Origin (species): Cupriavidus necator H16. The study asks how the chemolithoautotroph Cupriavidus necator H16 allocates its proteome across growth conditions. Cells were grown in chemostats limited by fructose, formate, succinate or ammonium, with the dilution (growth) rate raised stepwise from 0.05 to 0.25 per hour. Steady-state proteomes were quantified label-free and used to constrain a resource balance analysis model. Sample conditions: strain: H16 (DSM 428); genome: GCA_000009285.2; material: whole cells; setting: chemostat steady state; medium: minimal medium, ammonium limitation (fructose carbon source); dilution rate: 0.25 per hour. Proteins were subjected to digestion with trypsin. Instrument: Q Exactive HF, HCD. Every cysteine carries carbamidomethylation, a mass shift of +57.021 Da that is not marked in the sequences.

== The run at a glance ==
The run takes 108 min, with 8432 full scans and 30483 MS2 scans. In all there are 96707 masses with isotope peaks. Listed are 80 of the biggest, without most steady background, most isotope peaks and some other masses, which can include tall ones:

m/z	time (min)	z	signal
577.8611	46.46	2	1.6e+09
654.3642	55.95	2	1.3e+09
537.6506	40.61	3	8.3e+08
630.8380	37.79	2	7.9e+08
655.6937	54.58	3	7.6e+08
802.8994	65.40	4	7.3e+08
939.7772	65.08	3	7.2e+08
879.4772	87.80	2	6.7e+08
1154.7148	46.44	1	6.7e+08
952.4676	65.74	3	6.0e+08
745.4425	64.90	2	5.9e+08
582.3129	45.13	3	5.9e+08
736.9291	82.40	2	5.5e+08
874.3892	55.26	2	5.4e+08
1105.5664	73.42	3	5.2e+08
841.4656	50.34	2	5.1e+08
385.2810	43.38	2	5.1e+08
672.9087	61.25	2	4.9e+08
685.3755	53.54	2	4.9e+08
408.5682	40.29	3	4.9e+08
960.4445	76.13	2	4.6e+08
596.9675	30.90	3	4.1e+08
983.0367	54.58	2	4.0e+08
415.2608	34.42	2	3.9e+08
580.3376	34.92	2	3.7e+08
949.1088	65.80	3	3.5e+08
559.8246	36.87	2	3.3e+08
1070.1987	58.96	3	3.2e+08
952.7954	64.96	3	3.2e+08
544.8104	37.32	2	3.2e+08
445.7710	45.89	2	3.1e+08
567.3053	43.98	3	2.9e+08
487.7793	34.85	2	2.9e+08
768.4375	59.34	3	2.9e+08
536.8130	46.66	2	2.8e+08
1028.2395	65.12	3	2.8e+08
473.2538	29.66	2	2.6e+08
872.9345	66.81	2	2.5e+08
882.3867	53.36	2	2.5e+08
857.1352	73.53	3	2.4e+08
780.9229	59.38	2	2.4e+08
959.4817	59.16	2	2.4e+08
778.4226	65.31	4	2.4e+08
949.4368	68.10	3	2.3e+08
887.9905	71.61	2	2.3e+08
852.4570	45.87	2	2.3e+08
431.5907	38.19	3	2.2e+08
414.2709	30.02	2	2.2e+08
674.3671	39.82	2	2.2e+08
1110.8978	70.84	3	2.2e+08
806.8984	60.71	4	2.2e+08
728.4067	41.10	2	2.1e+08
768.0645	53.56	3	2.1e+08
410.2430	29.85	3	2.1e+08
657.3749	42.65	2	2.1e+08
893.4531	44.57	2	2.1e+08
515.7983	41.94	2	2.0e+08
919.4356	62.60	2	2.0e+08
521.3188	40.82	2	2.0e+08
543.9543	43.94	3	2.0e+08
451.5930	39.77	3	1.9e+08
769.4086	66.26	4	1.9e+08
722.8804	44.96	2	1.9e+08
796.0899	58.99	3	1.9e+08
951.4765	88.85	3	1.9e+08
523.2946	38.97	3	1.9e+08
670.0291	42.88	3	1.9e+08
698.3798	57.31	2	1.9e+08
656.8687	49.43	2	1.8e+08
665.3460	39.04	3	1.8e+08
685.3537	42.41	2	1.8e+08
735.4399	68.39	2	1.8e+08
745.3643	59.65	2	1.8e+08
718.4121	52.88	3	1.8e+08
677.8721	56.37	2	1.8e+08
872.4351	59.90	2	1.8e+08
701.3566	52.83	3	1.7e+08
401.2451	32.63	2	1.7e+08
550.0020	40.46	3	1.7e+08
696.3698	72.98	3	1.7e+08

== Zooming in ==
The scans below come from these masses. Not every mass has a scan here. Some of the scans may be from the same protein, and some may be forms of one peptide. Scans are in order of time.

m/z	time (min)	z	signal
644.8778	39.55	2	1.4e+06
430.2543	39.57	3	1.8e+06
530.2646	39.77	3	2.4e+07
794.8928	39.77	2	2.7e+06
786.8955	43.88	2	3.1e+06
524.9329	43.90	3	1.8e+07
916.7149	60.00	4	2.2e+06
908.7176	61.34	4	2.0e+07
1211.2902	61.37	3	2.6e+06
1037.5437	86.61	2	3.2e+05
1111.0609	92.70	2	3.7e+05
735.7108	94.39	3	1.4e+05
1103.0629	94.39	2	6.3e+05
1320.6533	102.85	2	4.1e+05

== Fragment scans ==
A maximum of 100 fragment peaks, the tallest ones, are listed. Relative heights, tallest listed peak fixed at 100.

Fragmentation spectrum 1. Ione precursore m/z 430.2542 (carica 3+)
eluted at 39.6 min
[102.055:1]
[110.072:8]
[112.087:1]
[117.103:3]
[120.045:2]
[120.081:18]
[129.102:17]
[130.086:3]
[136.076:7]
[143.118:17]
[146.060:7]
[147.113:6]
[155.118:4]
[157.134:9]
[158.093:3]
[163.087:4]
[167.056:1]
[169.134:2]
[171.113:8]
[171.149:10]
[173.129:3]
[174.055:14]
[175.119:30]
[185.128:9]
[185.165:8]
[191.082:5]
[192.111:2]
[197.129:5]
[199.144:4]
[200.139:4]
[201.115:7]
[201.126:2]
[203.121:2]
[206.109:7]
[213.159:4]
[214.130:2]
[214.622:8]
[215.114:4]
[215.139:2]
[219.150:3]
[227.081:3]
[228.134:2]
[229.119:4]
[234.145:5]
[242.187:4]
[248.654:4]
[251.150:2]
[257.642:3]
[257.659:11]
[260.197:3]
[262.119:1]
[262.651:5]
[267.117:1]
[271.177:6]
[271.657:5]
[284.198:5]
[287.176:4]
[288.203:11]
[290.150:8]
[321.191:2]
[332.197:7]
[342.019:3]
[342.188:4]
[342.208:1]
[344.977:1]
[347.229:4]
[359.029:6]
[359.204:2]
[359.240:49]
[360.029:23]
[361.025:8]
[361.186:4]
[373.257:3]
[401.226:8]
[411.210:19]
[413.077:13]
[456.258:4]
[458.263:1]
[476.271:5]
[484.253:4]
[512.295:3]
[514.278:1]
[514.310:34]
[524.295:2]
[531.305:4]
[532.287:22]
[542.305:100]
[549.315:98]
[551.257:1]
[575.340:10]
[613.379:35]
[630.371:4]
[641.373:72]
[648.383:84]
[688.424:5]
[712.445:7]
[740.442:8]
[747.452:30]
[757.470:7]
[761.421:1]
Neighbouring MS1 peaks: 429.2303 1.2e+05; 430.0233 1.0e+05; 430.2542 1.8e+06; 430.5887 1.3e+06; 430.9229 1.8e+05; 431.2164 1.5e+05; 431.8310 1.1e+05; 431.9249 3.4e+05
Leading candidate: RGQSLVVW[Trp->Kynurenin]AIR - 0.90
Explained peaks: b5 542.305, y4 549.315, y5 648.383, b6 641.373, y3 359.240, a6 613.379, a5 514.310, y6 747.452, y1 175.119, y4-NH3 532.287, b4-H2O 411.210, y2 288.203, int. VV-CO 171.149, int. AI 185.128, int. AI-CO 157.134, int. VW[Trp->Kynurenin] 290.150, int. LV-CO 185.165, b7 740.442, a7 712.445, b4-H2O^2+ 206.109, y2-NH3 271.177, b5^2+ 271.657, b5-H2O^2+ 262.651, b3 342.188, int. VW[Trp->Kynurenin]A 361.186, b4^2+ 215.114, int. LV 213.159, int. VV 199.144, y4-H2O 531.305, b3-NH3^2+ 163.087, int. SL-CO 173.129, y1-NH3 158.093, b6^2+ 321.191, b2 214.130, b5-H2O 524.295, int. SL 201.126, immonium R-NH3 112.087, int. W[Trp->Kynurenin]A 262.119

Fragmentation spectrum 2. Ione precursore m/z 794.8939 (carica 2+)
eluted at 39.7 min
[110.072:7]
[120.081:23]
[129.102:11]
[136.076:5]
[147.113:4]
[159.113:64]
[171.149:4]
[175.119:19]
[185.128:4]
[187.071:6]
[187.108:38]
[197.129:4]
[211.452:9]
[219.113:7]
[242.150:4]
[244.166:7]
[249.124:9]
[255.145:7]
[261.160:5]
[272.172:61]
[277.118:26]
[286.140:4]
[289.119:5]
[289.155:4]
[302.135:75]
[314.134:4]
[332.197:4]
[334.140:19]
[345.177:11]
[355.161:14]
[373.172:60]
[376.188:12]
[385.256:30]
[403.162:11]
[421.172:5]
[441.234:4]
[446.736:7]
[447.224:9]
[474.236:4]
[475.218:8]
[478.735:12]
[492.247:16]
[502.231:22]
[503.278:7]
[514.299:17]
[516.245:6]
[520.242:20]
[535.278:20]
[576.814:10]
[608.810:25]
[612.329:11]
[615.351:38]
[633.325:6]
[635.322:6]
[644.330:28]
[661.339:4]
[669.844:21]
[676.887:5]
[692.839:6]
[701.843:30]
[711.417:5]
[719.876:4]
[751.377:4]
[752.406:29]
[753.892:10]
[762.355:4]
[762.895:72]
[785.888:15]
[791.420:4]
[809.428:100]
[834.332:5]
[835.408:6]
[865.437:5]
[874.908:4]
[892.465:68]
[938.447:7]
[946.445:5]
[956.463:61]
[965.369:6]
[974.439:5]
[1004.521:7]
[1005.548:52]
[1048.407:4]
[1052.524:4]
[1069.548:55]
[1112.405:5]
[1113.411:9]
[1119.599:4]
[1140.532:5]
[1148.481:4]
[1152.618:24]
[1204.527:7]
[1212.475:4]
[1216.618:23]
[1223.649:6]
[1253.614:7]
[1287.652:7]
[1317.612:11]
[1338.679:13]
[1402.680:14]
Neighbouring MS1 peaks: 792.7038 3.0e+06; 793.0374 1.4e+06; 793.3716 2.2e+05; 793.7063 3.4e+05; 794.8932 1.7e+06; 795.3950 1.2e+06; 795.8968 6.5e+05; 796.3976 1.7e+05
Leading candidate: SVDAFLM[Oxidation]GHTELPR - 0.99
Explained peaks: y7 809.428, b3 302.135, prec-CH4SO^2+ 762.895, y8-CH4SO 892.465, a2 159.113, y2 272.172, y8 956.463, b4 373.172, y9 1069.548, y9-CH4SO 1005.548, y5 615.351, b2 187.108, y12^2+ 701.843, y3 385.256, y6 752.406, y11^2+ 644.330, y10^2+ 608.810, y10-CH4SO 1152.618, y10 1216.618, immonium F 120.081, b5-H2O 502.231, y12-CH4SO^2+ 669.844, y9^2+ 535.278, b5 520.242, y1 175.119, int. DAF 334.140, y4 514.299, a5 492.247, prec-H2O^2+ 785.888, y12 1402.680, b4-H2O 355.161, y12-CH4SO 1338.679, y8^2+ 478.735, a4 345.177, y11-CH4SO^2+ 612.329, b12 1317.612, y10-CH4SO^2+ 576.814, int. DAFL 447.224, y11 1287.652, immonium H 110.072, b12-CH4SO 1253.614, y2-NH3 255.145, y8-CH4SO^2+ 446.736, b11 1204.527, int. AF 219.113, y8-H2O 938.447, y9-CH4SO^2+ 503.278, y11-CH4SO 1223.649, int. DA 187.071, b6 633.325, y12-H2O^2+ 692.839, y11-H2O^2+ 635.322, int. FL 261.160, b9 974.439, b11-CH4SO 1140.532, a9 946.445, y7-H2O 791.420, int. AFL 332.197, y13^2+ 751.377, b7-H2O 762.355, int. VDA 286.140, y9-NH3 1052.524, int. TELP 441.234

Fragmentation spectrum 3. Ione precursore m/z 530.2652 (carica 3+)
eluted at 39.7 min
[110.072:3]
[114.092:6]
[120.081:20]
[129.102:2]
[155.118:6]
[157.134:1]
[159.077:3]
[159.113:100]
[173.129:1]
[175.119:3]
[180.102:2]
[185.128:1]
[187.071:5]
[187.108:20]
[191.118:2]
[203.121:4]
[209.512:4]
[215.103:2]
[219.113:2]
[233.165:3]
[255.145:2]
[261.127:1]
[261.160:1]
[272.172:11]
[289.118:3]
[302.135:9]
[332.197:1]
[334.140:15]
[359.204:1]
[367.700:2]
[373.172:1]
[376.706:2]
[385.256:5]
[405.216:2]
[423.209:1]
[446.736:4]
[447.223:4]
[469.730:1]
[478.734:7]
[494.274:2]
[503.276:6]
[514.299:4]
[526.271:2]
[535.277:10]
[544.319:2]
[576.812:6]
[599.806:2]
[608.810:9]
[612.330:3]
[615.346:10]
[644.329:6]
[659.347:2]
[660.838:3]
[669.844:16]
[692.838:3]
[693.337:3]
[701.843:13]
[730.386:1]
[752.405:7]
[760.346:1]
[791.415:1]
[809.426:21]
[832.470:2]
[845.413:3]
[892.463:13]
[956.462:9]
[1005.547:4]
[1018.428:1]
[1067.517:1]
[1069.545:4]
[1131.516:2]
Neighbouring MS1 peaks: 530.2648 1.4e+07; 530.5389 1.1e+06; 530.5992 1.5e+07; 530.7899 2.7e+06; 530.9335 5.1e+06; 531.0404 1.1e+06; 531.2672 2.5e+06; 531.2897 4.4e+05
The same neutral mass as scan 2, in a different charge state and at about the same time. The peaks in common include scan 2's y7, y8, y8^2+, y9, y9^2+, y10^2+, y11^2+ and y12^2+.
Leading candidate: SVDAFLM[Oxidation]GHTELPR - 0.99
Explained peaks: a2 159.113, y7 809.426, immonium F 120.081, b2 187.108, y12-CH4SO^2+ 669.844, int. DAF 334.140, y8-CH4SO 892.463, y12^2+ 701.843, y2 272.172, y5 615.346, y9^2+ 535.277, y10^2+ 608.810, y8 956.462, b3 302.135, y6 752.405, y8^2+ 478.734, y10-CH4SO^2+ 576.812, y11^2+ 644.329, y9-CH4SO^2+ 503.276, y3 385.256, int. DA 187.071, y8-CH4SO^2+ 446.736, y9-CH4SO 1005.547, int. DAFL 447.223, y9 1069.545, y4 514.299, int. DA-CO 159.077, y12-H2O^2+ 13C 693.337, y1 175.119, int. FL-CO 233.165, y11-CH4SO^2+ 612.330, immonium H 110.072, y12-H2O^2+ 692.838, y2-NH3 255.145, int. AF 219.113, y9-H2O^2+ 526.271, y6^2+ 376.706, int. VD 215.103, int. AF-CO 191.118, y7^2+ 405.216, y10-H2O^2+ 599.806, y6-H2O^2+ 367.700, int. FL 261.160, int. AFL 332.197, y8-H2O^2+ 469.730, y7-H2O 791.415, int. LM[Oxidation] 261.127, b4 373.172

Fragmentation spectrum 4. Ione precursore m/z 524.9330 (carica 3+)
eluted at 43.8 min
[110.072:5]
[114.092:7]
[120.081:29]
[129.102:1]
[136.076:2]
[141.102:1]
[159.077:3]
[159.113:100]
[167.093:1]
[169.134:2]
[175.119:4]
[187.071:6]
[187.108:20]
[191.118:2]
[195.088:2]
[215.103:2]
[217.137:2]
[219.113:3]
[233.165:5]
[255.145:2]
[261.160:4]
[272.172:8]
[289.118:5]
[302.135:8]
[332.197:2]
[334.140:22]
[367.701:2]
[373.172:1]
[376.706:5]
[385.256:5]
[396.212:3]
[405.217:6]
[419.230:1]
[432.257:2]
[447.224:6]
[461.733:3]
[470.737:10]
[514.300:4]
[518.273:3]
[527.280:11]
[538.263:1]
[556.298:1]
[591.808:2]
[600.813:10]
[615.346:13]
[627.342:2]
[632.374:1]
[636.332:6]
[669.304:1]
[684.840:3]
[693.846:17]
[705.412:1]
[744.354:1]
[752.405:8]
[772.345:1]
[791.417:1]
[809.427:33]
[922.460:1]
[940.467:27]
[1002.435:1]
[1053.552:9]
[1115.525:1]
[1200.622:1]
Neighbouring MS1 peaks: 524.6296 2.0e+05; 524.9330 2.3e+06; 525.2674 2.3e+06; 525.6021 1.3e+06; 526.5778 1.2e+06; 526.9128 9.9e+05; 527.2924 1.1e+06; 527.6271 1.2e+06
Against scan 2, this peptide measures about 16.00 Da lighter. The peaks in common include that scan's b4, y1, y2, y3, y4, y5, y6 and y7. Shifted by that mass, divided by the ion's charge: scan 2's y8 to 940.467, y8^2+ to 470.737, y9 to 1053.552, y9^2+ to 527.280, y10 to 1200.622.
Leading candidate: SVDAFLMGHTELPR - 0.99
Explained peaks: a2 159.113, y7 809.427, immonium F 120.081, y8 940.467, int. DAF 334.140, b2 187.108, y12^2+ 693.846, y5 615.346, y9^2+ 527.280, y8^2+ 470.737, y10^2+ 600.813, y9 1053.552, b3 302.135, y6 752.405, y2 272.172, int. DAFL 447.224, y7^2+ 405.217, int. DA 187.071, y11^2+ 636.332, y6^2+ 376.706, y3 385.256, immonium H 110.072, int. FL-CO 233.165, int. FL 261.160, y1 175.119, y4 514.300, int. DA-CO 159.077, int. AF 219.113, y12-H2O^2+ 684.840, y7-H2O^2+ 396.212, y8-H2O^2+ 461.733, y9-H2O^2+ 518.273, int. AFL 332.197, y6-H2O^2+ 367.701, int. GH 195.088, y10-H2O^2+ 591.808, y2-NH3 255.145, int. AF-CO 191.118, int. VD 215.103, y7-H2O 791.417, y10 1200.622, b4 373.172, y8-H2O 922.460, int. GH-CO 167.093

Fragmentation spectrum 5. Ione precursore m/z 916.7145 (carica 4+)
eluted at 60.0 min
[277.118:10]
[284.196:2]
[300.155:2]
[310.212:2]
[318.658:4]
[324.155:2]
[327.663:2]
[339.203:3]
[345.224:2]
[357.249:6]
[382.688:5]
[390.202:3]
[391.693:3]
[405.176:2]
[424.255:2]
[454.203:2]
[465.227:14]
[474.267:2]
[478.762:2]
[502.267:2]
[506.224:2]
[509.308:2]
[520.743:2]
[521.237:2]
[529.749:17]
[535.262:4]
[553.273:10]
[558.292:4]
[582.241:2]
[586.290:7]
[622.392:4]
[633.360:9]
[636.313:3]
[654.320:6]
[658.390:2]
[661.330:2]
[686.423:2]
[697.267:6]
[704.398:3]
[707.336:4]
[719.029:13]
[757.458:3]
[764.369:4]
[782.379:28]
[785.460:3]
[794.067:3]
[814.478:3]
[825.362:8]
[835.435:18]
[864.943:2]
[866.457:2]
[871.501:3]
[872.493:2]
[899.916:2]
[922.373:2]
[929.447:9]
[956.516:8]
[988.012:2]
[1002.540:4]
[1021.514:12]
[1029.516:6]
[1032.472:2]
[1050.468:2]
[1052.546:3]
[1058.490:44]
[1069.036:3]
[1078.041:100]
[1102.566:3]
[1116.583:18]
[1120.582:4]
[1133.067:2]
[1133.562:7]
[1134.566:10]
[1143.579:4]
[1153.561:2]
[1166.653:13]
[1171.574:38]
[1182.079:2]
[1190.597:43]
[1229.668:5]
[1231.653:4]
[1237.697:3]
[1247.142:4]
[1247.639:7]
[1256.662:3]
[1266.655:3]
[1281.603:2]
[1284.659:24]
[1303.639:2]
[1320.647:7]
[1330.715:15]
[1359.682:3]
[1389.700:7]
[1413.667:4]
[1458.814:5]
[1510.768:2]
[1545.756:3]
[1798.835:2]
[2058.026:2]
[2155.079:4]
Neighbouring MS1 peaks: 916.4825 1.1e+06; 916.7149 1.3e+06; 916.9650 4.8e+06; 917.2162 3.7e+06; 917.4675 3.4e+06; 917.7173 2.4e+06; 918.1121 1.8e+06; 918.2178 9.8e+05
Leading candidate: HGATSVTQFELLPQPPEEEDKPLVWPYW[Dioxidation]PIK - 0.90
Explained peaks: y17^2+ 1078.041, b10 1058.490, y19^2+ 1190.597, b11 1171.574, b8 782.379, b12 1284.659, y6 835.435, b10^2+ 529.749, y10 1330.715, b9^2+ 465.227, y17^3+ 719.029, y7 1021.514, b6 553.273, int. FE 277.118, b9 929.447, b11^2+ 586.290, y20^2+ 13C 1247.639, int. PPEEED 697.267, y3 357.249, y16^2+ 1029.516, b7 654.320, y11 1458.814, b8-H2O^2+ 382.688, b6-H2O 535.262, b8-H2O 764.369, y4-NH3 558.292, a11 1143.579, y17 2155.079, y20^2+ 1247.142, b7-H2O^2+ 318.658, y8 1120.582, int. LPQ 339.203, y22-NH3^2+ 1359.682, b8^2+ 391.693, b7-H2O 636.313, y19^3+ 794.067, a12 1256.662, y17-H2O^2+ 1069.036, b12-H2O 1266.655, int. FEL 390.202, b10-H2O^2+ 520.743, y19-NH3^2+ 1182.079, y16 2058.026, b10-NH3^2+ 521.237, int. TQFE 506.224, int. PLV 310.212, b11-H2O 1153.561, y18-H2O^2+ 1133.067, b5 454.203, int. PPEEE 582.241, int. QFE 405.176, b7^2+ 327.663, int. PPE 324.155

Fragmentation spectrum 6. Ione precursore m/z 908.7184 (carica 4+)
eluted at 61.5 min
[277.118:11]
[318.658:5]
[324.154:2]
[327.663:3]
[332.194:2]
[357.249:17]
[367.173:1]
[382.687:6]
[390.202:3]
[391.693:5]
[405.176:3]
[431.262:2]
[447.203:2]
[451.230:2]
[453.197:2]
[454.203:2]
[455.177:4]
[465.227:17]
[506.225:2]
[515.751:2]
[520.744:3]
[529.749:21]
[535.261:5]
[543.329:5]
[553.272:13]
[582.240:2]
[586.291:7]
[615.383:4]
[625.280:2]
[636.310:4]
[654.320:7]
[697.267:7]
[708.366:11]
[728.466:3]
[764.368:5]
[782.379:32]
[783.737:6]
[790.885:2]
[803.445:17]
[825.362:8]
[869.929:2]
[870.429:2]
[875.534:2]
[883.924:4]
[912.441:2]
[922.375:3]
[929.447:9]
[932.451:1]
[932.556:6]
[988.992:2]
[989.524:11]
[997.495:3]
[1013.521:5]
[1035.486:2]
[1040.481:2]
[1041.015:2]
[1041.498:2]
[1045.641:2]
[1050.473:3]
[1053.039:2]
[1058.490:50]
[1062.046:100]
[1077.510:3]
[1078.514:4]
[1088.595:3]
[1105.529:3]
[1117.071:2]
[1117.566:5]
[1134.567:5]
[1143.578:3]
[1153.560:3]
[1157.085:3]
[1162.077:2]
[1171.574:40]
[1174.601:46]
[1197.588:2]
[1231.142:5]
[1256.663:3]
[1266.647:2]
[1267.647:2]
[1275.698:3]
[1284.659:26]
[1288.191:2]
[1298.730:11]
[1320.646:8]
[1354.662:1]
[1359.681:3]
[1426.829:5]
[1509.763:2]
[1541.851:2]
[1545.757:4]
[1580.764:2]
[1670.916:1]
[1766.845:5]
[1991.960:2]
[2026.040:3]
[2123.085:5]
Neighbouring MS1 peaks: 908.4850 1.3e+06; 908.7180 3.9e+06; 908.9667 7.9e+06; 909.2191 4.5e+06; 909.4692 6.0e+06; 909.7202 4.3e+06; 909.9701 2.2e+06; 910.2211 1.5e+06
Compared with scan 5, this peptide measures about 31.98 Da lighter. The peaks in common include that scan's b9, b9^2+, b10, b10^2+, b11, b11^2+, b12 and y3. Shifted by that mass: that scan's y6 to 803.445, y7 to 989.524, y8 to 1088.595, y10 to 1298.730, y11 to 1426.829.
Leading candidate: HGATSVTQFELLPQPPEEEDKPLVWPYWPIK - 0.99
Explained peaks: y17^2+ 1062.046, b10 1058.490, y19^2+ 1174.601, b11 1171.574, b8 782.379, b12 1284.659, b10^2+ 529.749, b9^2+ 465.227, y3 357.249, y6 803.445, b6 553.272, y17^3+ 708.366, int. FE 277.118, y7 989.524, y10 1298.730, b9 929.447, b11^2+ 586.291, b7 654.320, int. PPEEED 697.267, b8-H2O^2+ 382.687, y18-NH3^2+ 1117.566, y17 2123.085, y4 543.329, y16^2+ 1013.521, y11 1426.829, b7-H2O^2+ 318.658, b6-H2O 535.261, b8-H2O 764.368, y20^2+ 1231.142, b8^2+ 391.693, b7-H2O 636.310, a11 1143.578, b10-H2O^2+ 520.744, int. FEL 390.202, b7^2+ 327.663, a12 1256.663, int. QFE 405.176, y16 2026.040, b11-H2O 1153.560, y8 1088.595, int. TQFE 506.225, b5 454.203, b12-H2O 13C 1267.647, y17-H2O^2+ 1053.039, b10-H2O 1040.481, int. PPEE 453.197, int. PPE 324.154, b12-H2O 1266.647, int. PPEEE 582.240, b14 1509.763, y12 1541.851, y18-H2O^2+ 1117.071, int. WPY 447.203, b4 367.173

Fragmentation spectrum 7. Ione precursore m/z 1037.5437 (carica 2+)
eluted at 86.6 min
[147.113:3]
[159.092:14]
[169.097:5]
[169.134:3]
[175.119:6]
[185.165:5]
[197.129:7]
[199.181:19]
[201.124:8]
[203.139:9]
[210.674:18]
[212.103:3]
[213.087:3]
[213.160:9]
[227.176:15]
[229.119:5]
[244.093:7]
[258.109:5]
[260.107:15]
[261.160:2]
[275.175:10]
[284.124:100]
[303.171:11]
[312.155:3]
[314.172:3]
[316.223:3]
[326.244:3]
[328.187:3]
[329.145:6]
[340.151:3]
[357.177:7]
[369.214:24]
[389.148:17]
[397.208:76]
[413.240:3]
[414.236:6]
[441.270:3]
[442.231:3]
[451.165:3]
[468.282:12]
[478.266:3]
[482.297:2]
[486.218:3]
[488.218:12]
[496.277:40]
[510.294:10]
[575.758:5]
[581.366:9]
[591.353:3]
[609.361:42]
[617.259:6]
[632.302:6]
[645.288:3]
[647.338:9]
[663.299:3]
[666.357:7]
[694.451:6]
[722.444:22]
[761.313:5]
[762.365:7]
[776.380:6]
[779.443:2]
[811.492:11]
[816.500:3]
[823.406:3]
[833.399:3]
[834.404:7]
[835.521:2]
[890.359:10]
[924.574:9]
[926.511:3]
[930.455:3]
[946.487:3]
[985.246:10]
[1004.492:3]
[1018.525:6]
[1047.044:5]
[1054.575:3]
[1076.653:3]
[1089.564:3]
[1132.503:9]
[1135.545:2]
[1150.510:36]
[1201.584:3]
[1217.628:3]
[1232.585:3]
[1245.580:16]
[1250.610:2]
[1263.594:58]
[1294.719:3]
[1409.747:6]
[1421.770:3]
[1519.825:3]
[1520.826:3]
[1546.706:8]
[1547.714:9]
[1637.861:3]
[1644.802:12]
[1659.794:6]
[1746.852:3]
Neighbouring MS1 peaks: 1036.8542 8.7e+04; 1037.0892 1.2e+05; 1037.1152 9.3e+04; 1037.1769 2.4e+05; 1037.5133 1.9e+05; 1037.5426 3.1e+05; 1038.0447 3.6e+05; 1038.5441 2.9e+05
Leading candidate: MQEVEGSEFILPADLVLLA - 0.99
Explained peaks: int. PAD 284.124, int. LPAD 397.208, b11 1263.594, int. PADLVL 609.361, int. PADLV 496.277, b10 1150.510, b3 389.148, b11-H2O 1245.580, b2 260.107, b4 488.218, y8 811.492, b8 890.359, b10-H2O 1132.503, y2 203.139, y9 924.574, b14 13C 1547.714, b14 1546.706, int. QEV 357.177, b15 1659.794, b5 617.259, b7 761.313, y3 316.223, int. DLVL 441.270, int. DLV 328.187, int. LVL 326.244, int. QEVE 486.218

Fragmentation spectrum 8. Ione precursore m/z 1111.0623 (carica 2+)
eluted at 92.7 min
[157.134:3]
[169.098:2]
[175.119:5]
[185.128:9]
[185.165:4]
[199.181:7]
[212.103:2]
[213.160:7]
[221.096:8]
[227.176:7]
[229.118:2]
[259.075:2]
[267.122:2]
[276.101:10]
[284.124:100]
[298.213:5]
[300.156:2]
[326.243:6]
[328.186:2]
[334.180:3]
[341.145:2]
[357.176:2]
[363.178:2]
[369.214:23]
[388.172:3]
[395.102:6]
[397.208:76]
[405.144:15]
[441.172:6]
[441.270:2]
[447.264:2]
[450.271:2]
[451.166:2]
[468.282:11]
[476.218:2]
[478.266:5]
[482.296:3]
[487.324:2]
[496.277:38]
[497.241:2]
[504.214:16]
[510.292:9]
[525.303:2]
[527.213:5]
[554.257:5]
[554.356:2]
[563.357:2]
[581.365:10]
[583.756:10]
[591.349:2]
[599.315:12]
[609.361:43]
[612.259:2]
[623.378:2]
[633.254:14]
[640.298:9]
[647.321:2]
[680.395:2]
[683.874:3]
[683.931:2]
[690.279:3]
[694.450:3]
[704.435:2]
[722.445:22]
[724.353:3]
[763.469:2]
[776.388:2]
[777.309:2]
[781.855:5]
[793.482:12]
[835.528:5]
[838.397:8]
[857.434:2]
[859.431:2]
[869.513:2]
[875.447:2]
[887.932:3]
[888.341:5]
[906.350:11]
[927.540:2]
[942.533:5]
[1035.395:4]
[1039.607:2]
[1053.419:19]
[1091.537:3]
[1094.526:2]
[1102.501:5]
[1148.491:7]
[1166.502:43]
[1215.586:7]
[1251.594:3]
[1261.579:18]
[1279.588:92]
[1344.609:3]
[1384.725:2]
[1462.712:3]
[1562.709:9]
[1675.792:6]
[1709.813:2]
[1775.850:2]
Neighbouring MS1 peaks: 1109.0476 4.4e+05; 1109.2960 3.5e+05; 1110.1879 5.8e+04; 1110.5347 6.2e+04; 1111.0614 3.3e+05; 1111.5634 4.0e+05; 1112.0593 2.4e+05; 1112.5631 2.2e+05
Leading candidate: M[Oxidation]QEVEGSEFILPADLVLLAM - 0.99
Explained peaks: int. PAD 284.124, b11 1279.588, int. LPAD 397.208, b10 1166.502, int. PADLVL 609.361, int. PADLV 496.277, b9 1053.419, b11-H2O 1261.579, b4 504.214, b3 405.144, b5 633.254, b8 906.350, b2 276.101, b14 1562.709, y2 221.096, b11-CH4SO 1215.586, b10-H2O 1148.491, int. LVL 326.243, b15 1675.792, b8-H2O 888.341, y9 942.533, b10-CH4SO 1102.501, int. LLA 298.213, y3 334.180, b6 690.279, a11 1251.594, b3-CH4SO 341.145, int. DLVL 441.270, b7 777.309, int. DLV 328.186, y4 447.264, int. QEV 357.176, b2-NH3 259.075, b2-CH4SO 212.103, a4 476.218, int. ADL 300.156

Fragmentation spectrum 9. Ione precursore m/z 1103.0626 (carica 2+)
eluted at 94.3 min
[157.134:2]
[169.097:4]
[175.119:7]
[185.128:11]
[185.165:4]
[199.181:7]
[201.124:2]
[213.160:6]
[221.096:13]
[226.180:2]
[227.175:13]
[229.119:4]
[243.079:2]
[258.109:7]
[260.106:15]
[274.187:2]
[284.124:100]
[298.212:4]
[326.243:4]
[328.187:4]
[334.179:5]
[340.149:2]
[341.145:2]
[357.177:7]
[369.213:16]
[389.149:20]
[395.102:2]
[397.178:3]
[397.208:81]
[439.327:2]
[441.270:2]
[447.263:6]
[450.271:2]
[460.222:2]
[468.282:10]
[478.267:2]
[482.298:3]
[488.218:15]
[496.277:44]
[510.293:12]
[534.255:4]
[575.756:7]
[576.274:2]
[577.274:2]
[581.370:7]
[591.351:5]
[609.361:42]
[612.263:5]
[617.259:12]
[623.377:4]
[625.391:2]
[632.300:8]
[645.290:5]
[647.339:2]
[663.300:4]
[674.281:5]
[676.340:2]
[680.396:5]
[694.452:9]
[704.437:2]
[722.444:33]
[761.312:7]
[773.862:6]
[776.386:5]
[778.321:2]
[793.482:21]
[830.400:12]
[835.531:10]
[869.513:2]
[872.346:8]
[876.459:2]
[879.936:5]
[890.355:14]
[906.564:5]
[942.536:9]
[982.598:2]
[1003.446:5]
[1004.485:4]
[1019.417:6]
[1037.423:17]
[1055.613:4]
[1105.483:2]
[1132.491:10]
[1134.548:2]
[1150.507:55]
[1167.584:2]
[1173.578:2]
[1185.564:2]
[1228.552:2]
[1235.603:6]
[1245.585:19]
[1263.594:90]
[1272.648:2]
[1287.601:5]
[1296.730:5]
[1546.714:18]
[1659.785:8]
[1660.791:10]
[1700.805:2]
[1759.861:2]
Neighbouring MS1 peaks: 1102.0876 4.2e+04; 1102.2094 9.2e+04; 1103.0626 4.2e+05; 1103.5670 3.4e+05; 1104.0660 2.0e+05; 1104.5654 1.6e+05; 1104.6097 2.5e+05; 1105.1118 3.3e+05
Relative to scan 8, the neutral mass is about 16.00 Da lighter. Shared peaks include scan 8's y2, y3, y4 and y9. Moved by the same mass: that scan's b2 to 260.106, b3 to 389.149, b4 to 488.218, b5 to 617.259, b6 to 674.281.
Leading candidate: MQEVEGSEFILPADLVLLAM - 0.99
Explained peaks: int. PAD 284.124, b11 1263.594, int. LPAD 397.208, b10 1150.507, int. PADLV 496.277, int. PADLVL 609.361, b3 389.149, b11-H2O 1245.585, b14 1546.714, b9 1037.423, b2 260.106, b4 488.218, b8 890.355, y2 221.096, b5 617.259, b10-H2O 1132.491, b15 13C 1660.791, y9 942.536, b15 1659.785, b8-H2O 872.346, int. QEV 357.177, b7 761.312, b9-H2O 1019.417, y4 447.263, a11 1235.603, y3 334.179, b6 674.281, int. LVL 326.243, int. DLV 328.187, y10 1055.613, int. LLA 298.212, a4 460.222, int. LVLL 439.327, b2-NH3 243.079, int. DLVL 441.270

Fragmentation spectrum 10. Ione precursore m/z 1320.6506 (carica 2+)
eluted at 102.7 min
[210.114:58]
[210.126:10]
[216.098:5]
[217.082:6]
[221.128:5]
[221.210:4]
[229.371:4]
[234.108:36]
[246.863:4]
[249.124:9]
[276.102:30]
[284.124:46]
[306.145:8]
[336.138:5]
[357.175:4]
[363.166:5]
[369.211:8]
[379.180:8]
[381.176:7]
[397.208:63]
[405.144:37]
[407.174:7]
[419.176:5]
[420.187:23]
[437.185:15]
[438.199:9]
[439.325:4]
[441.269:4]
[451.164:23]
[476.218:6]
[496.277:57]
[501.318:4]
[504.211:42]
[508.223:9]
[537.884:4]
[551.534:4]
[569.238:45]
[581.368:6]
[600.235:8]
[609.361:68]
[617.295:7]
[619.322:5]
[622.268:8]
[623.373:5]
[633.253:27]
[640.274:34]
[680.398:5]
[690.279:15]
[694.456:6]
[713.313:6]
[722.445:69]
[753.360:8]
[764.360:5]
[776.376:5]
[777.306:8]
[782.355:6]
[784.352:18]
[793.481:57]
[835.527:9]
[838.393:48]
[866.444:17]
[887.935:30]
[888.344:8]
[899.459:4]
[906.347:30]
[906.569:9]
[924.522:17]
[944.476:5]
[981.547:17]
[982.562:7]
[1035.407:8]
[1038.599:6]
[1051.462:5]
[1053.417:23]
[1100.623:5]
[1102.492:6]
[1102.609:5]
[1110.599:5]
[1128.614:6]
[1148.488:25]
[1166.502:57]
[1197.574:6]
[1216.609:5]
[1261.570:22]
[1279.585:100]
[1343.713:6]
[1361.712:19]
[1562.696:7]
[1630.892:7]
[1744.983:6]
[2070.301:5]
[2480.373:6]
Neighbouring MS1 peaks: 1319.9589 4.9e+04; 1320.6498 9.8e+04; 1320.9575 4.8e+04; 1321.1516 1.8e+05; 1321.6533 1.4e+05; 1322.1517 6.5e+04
Relative to scan 8, this peptide measures about 419.18 Da heavier. Recurring here: scan 8's b5, b6, b7, b8, b9, b10, b11 and b14. Moved by the same mass: scan 8's y2 to 640.274 (y6 here), y3 to 753.360 (y7 here), y4 to 866.444 (y8 here), y9 to 1361.712 (y13 here).
Leading candidate: M[Oxidation]QEVEGSEFILPADLVLLAMGFTN - 0.99
Explained peaks: b11 1279.585, int. PADLVL 609.361, int. LPAD 397.208, int. PADLV 496.277, b10 1166.502, int. PAD 284.124, y5 569.238, b4 504.211, b3 405.144, y2 234.108, y6 640.274, b2 276.102, b8 906.347, b5 633.253, b10-H2O 1148.488, b9 1053.417, y4-H2O 420.187, b11-H2O 1261.570, y13 1361.712, y8 866.444, int. MGFT 437.185, b6 690.279, int. FT 249.124, y4 438.199, b8-H2O 888.344, b7 777.306, int. GFT 306.145, b9-H2O 1035.407, y7 753.360, y6-H2O 622.268, y3 381.176, b14 1562.696, int. AMGF 407.174, a4 476.218, b7-CH4SO 713.313, y13-H2O 1343.713, y2-NH3 217.082, y3-H2O 363.166, int. FT-CO 221.128, int. MGF 336.138, y2-H2O 216.098, int. QEV 357.175, int. DLVL 441.269, int. LVLL 439.325

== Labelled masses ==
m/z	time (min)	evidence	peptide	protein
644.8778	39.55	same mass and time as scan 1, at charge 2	RGQSLVVW[Trp->Kynurenin]AIR	gltD
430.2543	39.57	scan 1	RGQSLVVW[Trp->Kynurenin]AIR	gltD
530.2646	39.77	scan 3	SVDAFLM[Oxidation]GHTELPR	gltD
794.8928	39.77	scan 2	SVDAFLM[Oxidation]GHTELPR	gltD
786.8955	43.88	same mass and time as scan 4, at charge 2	SVDAFLMGHTELPR	gltD
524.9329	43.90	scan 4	SVDAFLMGHTELPR	gltD
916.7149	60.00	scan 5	HGATSVTQFELLPQPPEEEDKPLVWPYW[Dioxidation]PIK	gltD
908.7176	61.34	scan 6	HGATSVTQFELLPQPPEEEDKPLVWPYWPIK	gltD
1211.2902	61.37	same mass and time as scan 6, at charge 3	HGATSVTQFELLPQPPEEEDKPLVWPYWPIK	gltD
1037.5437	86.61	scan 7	MQEVEGSEFILPADLVLLA	gltD
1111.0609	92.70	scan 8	M[Oxidation]QEVEGSEFILPADLVLLAM	gltD
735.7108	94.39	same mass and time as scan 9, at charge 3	MQEVEGSEFILPADLVLLAM	gltD
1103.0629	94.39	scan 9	MQEVEGSEFILPADLVLLAM	gltD
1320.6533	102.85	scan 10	M[Oxidation]QEVEGSEFILPADLVLLAMGFTN	gltD

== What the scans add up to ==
- Scans 1, 2, 3, 4, 5, 6, 7, 8, 9 and 10: 6 peptides of Glutamate synthase [NADPH] small chain (gltD, Q0K673). These scans cover residues 315-345, 389-412, 456-466 and 474-487 of its 487 residues.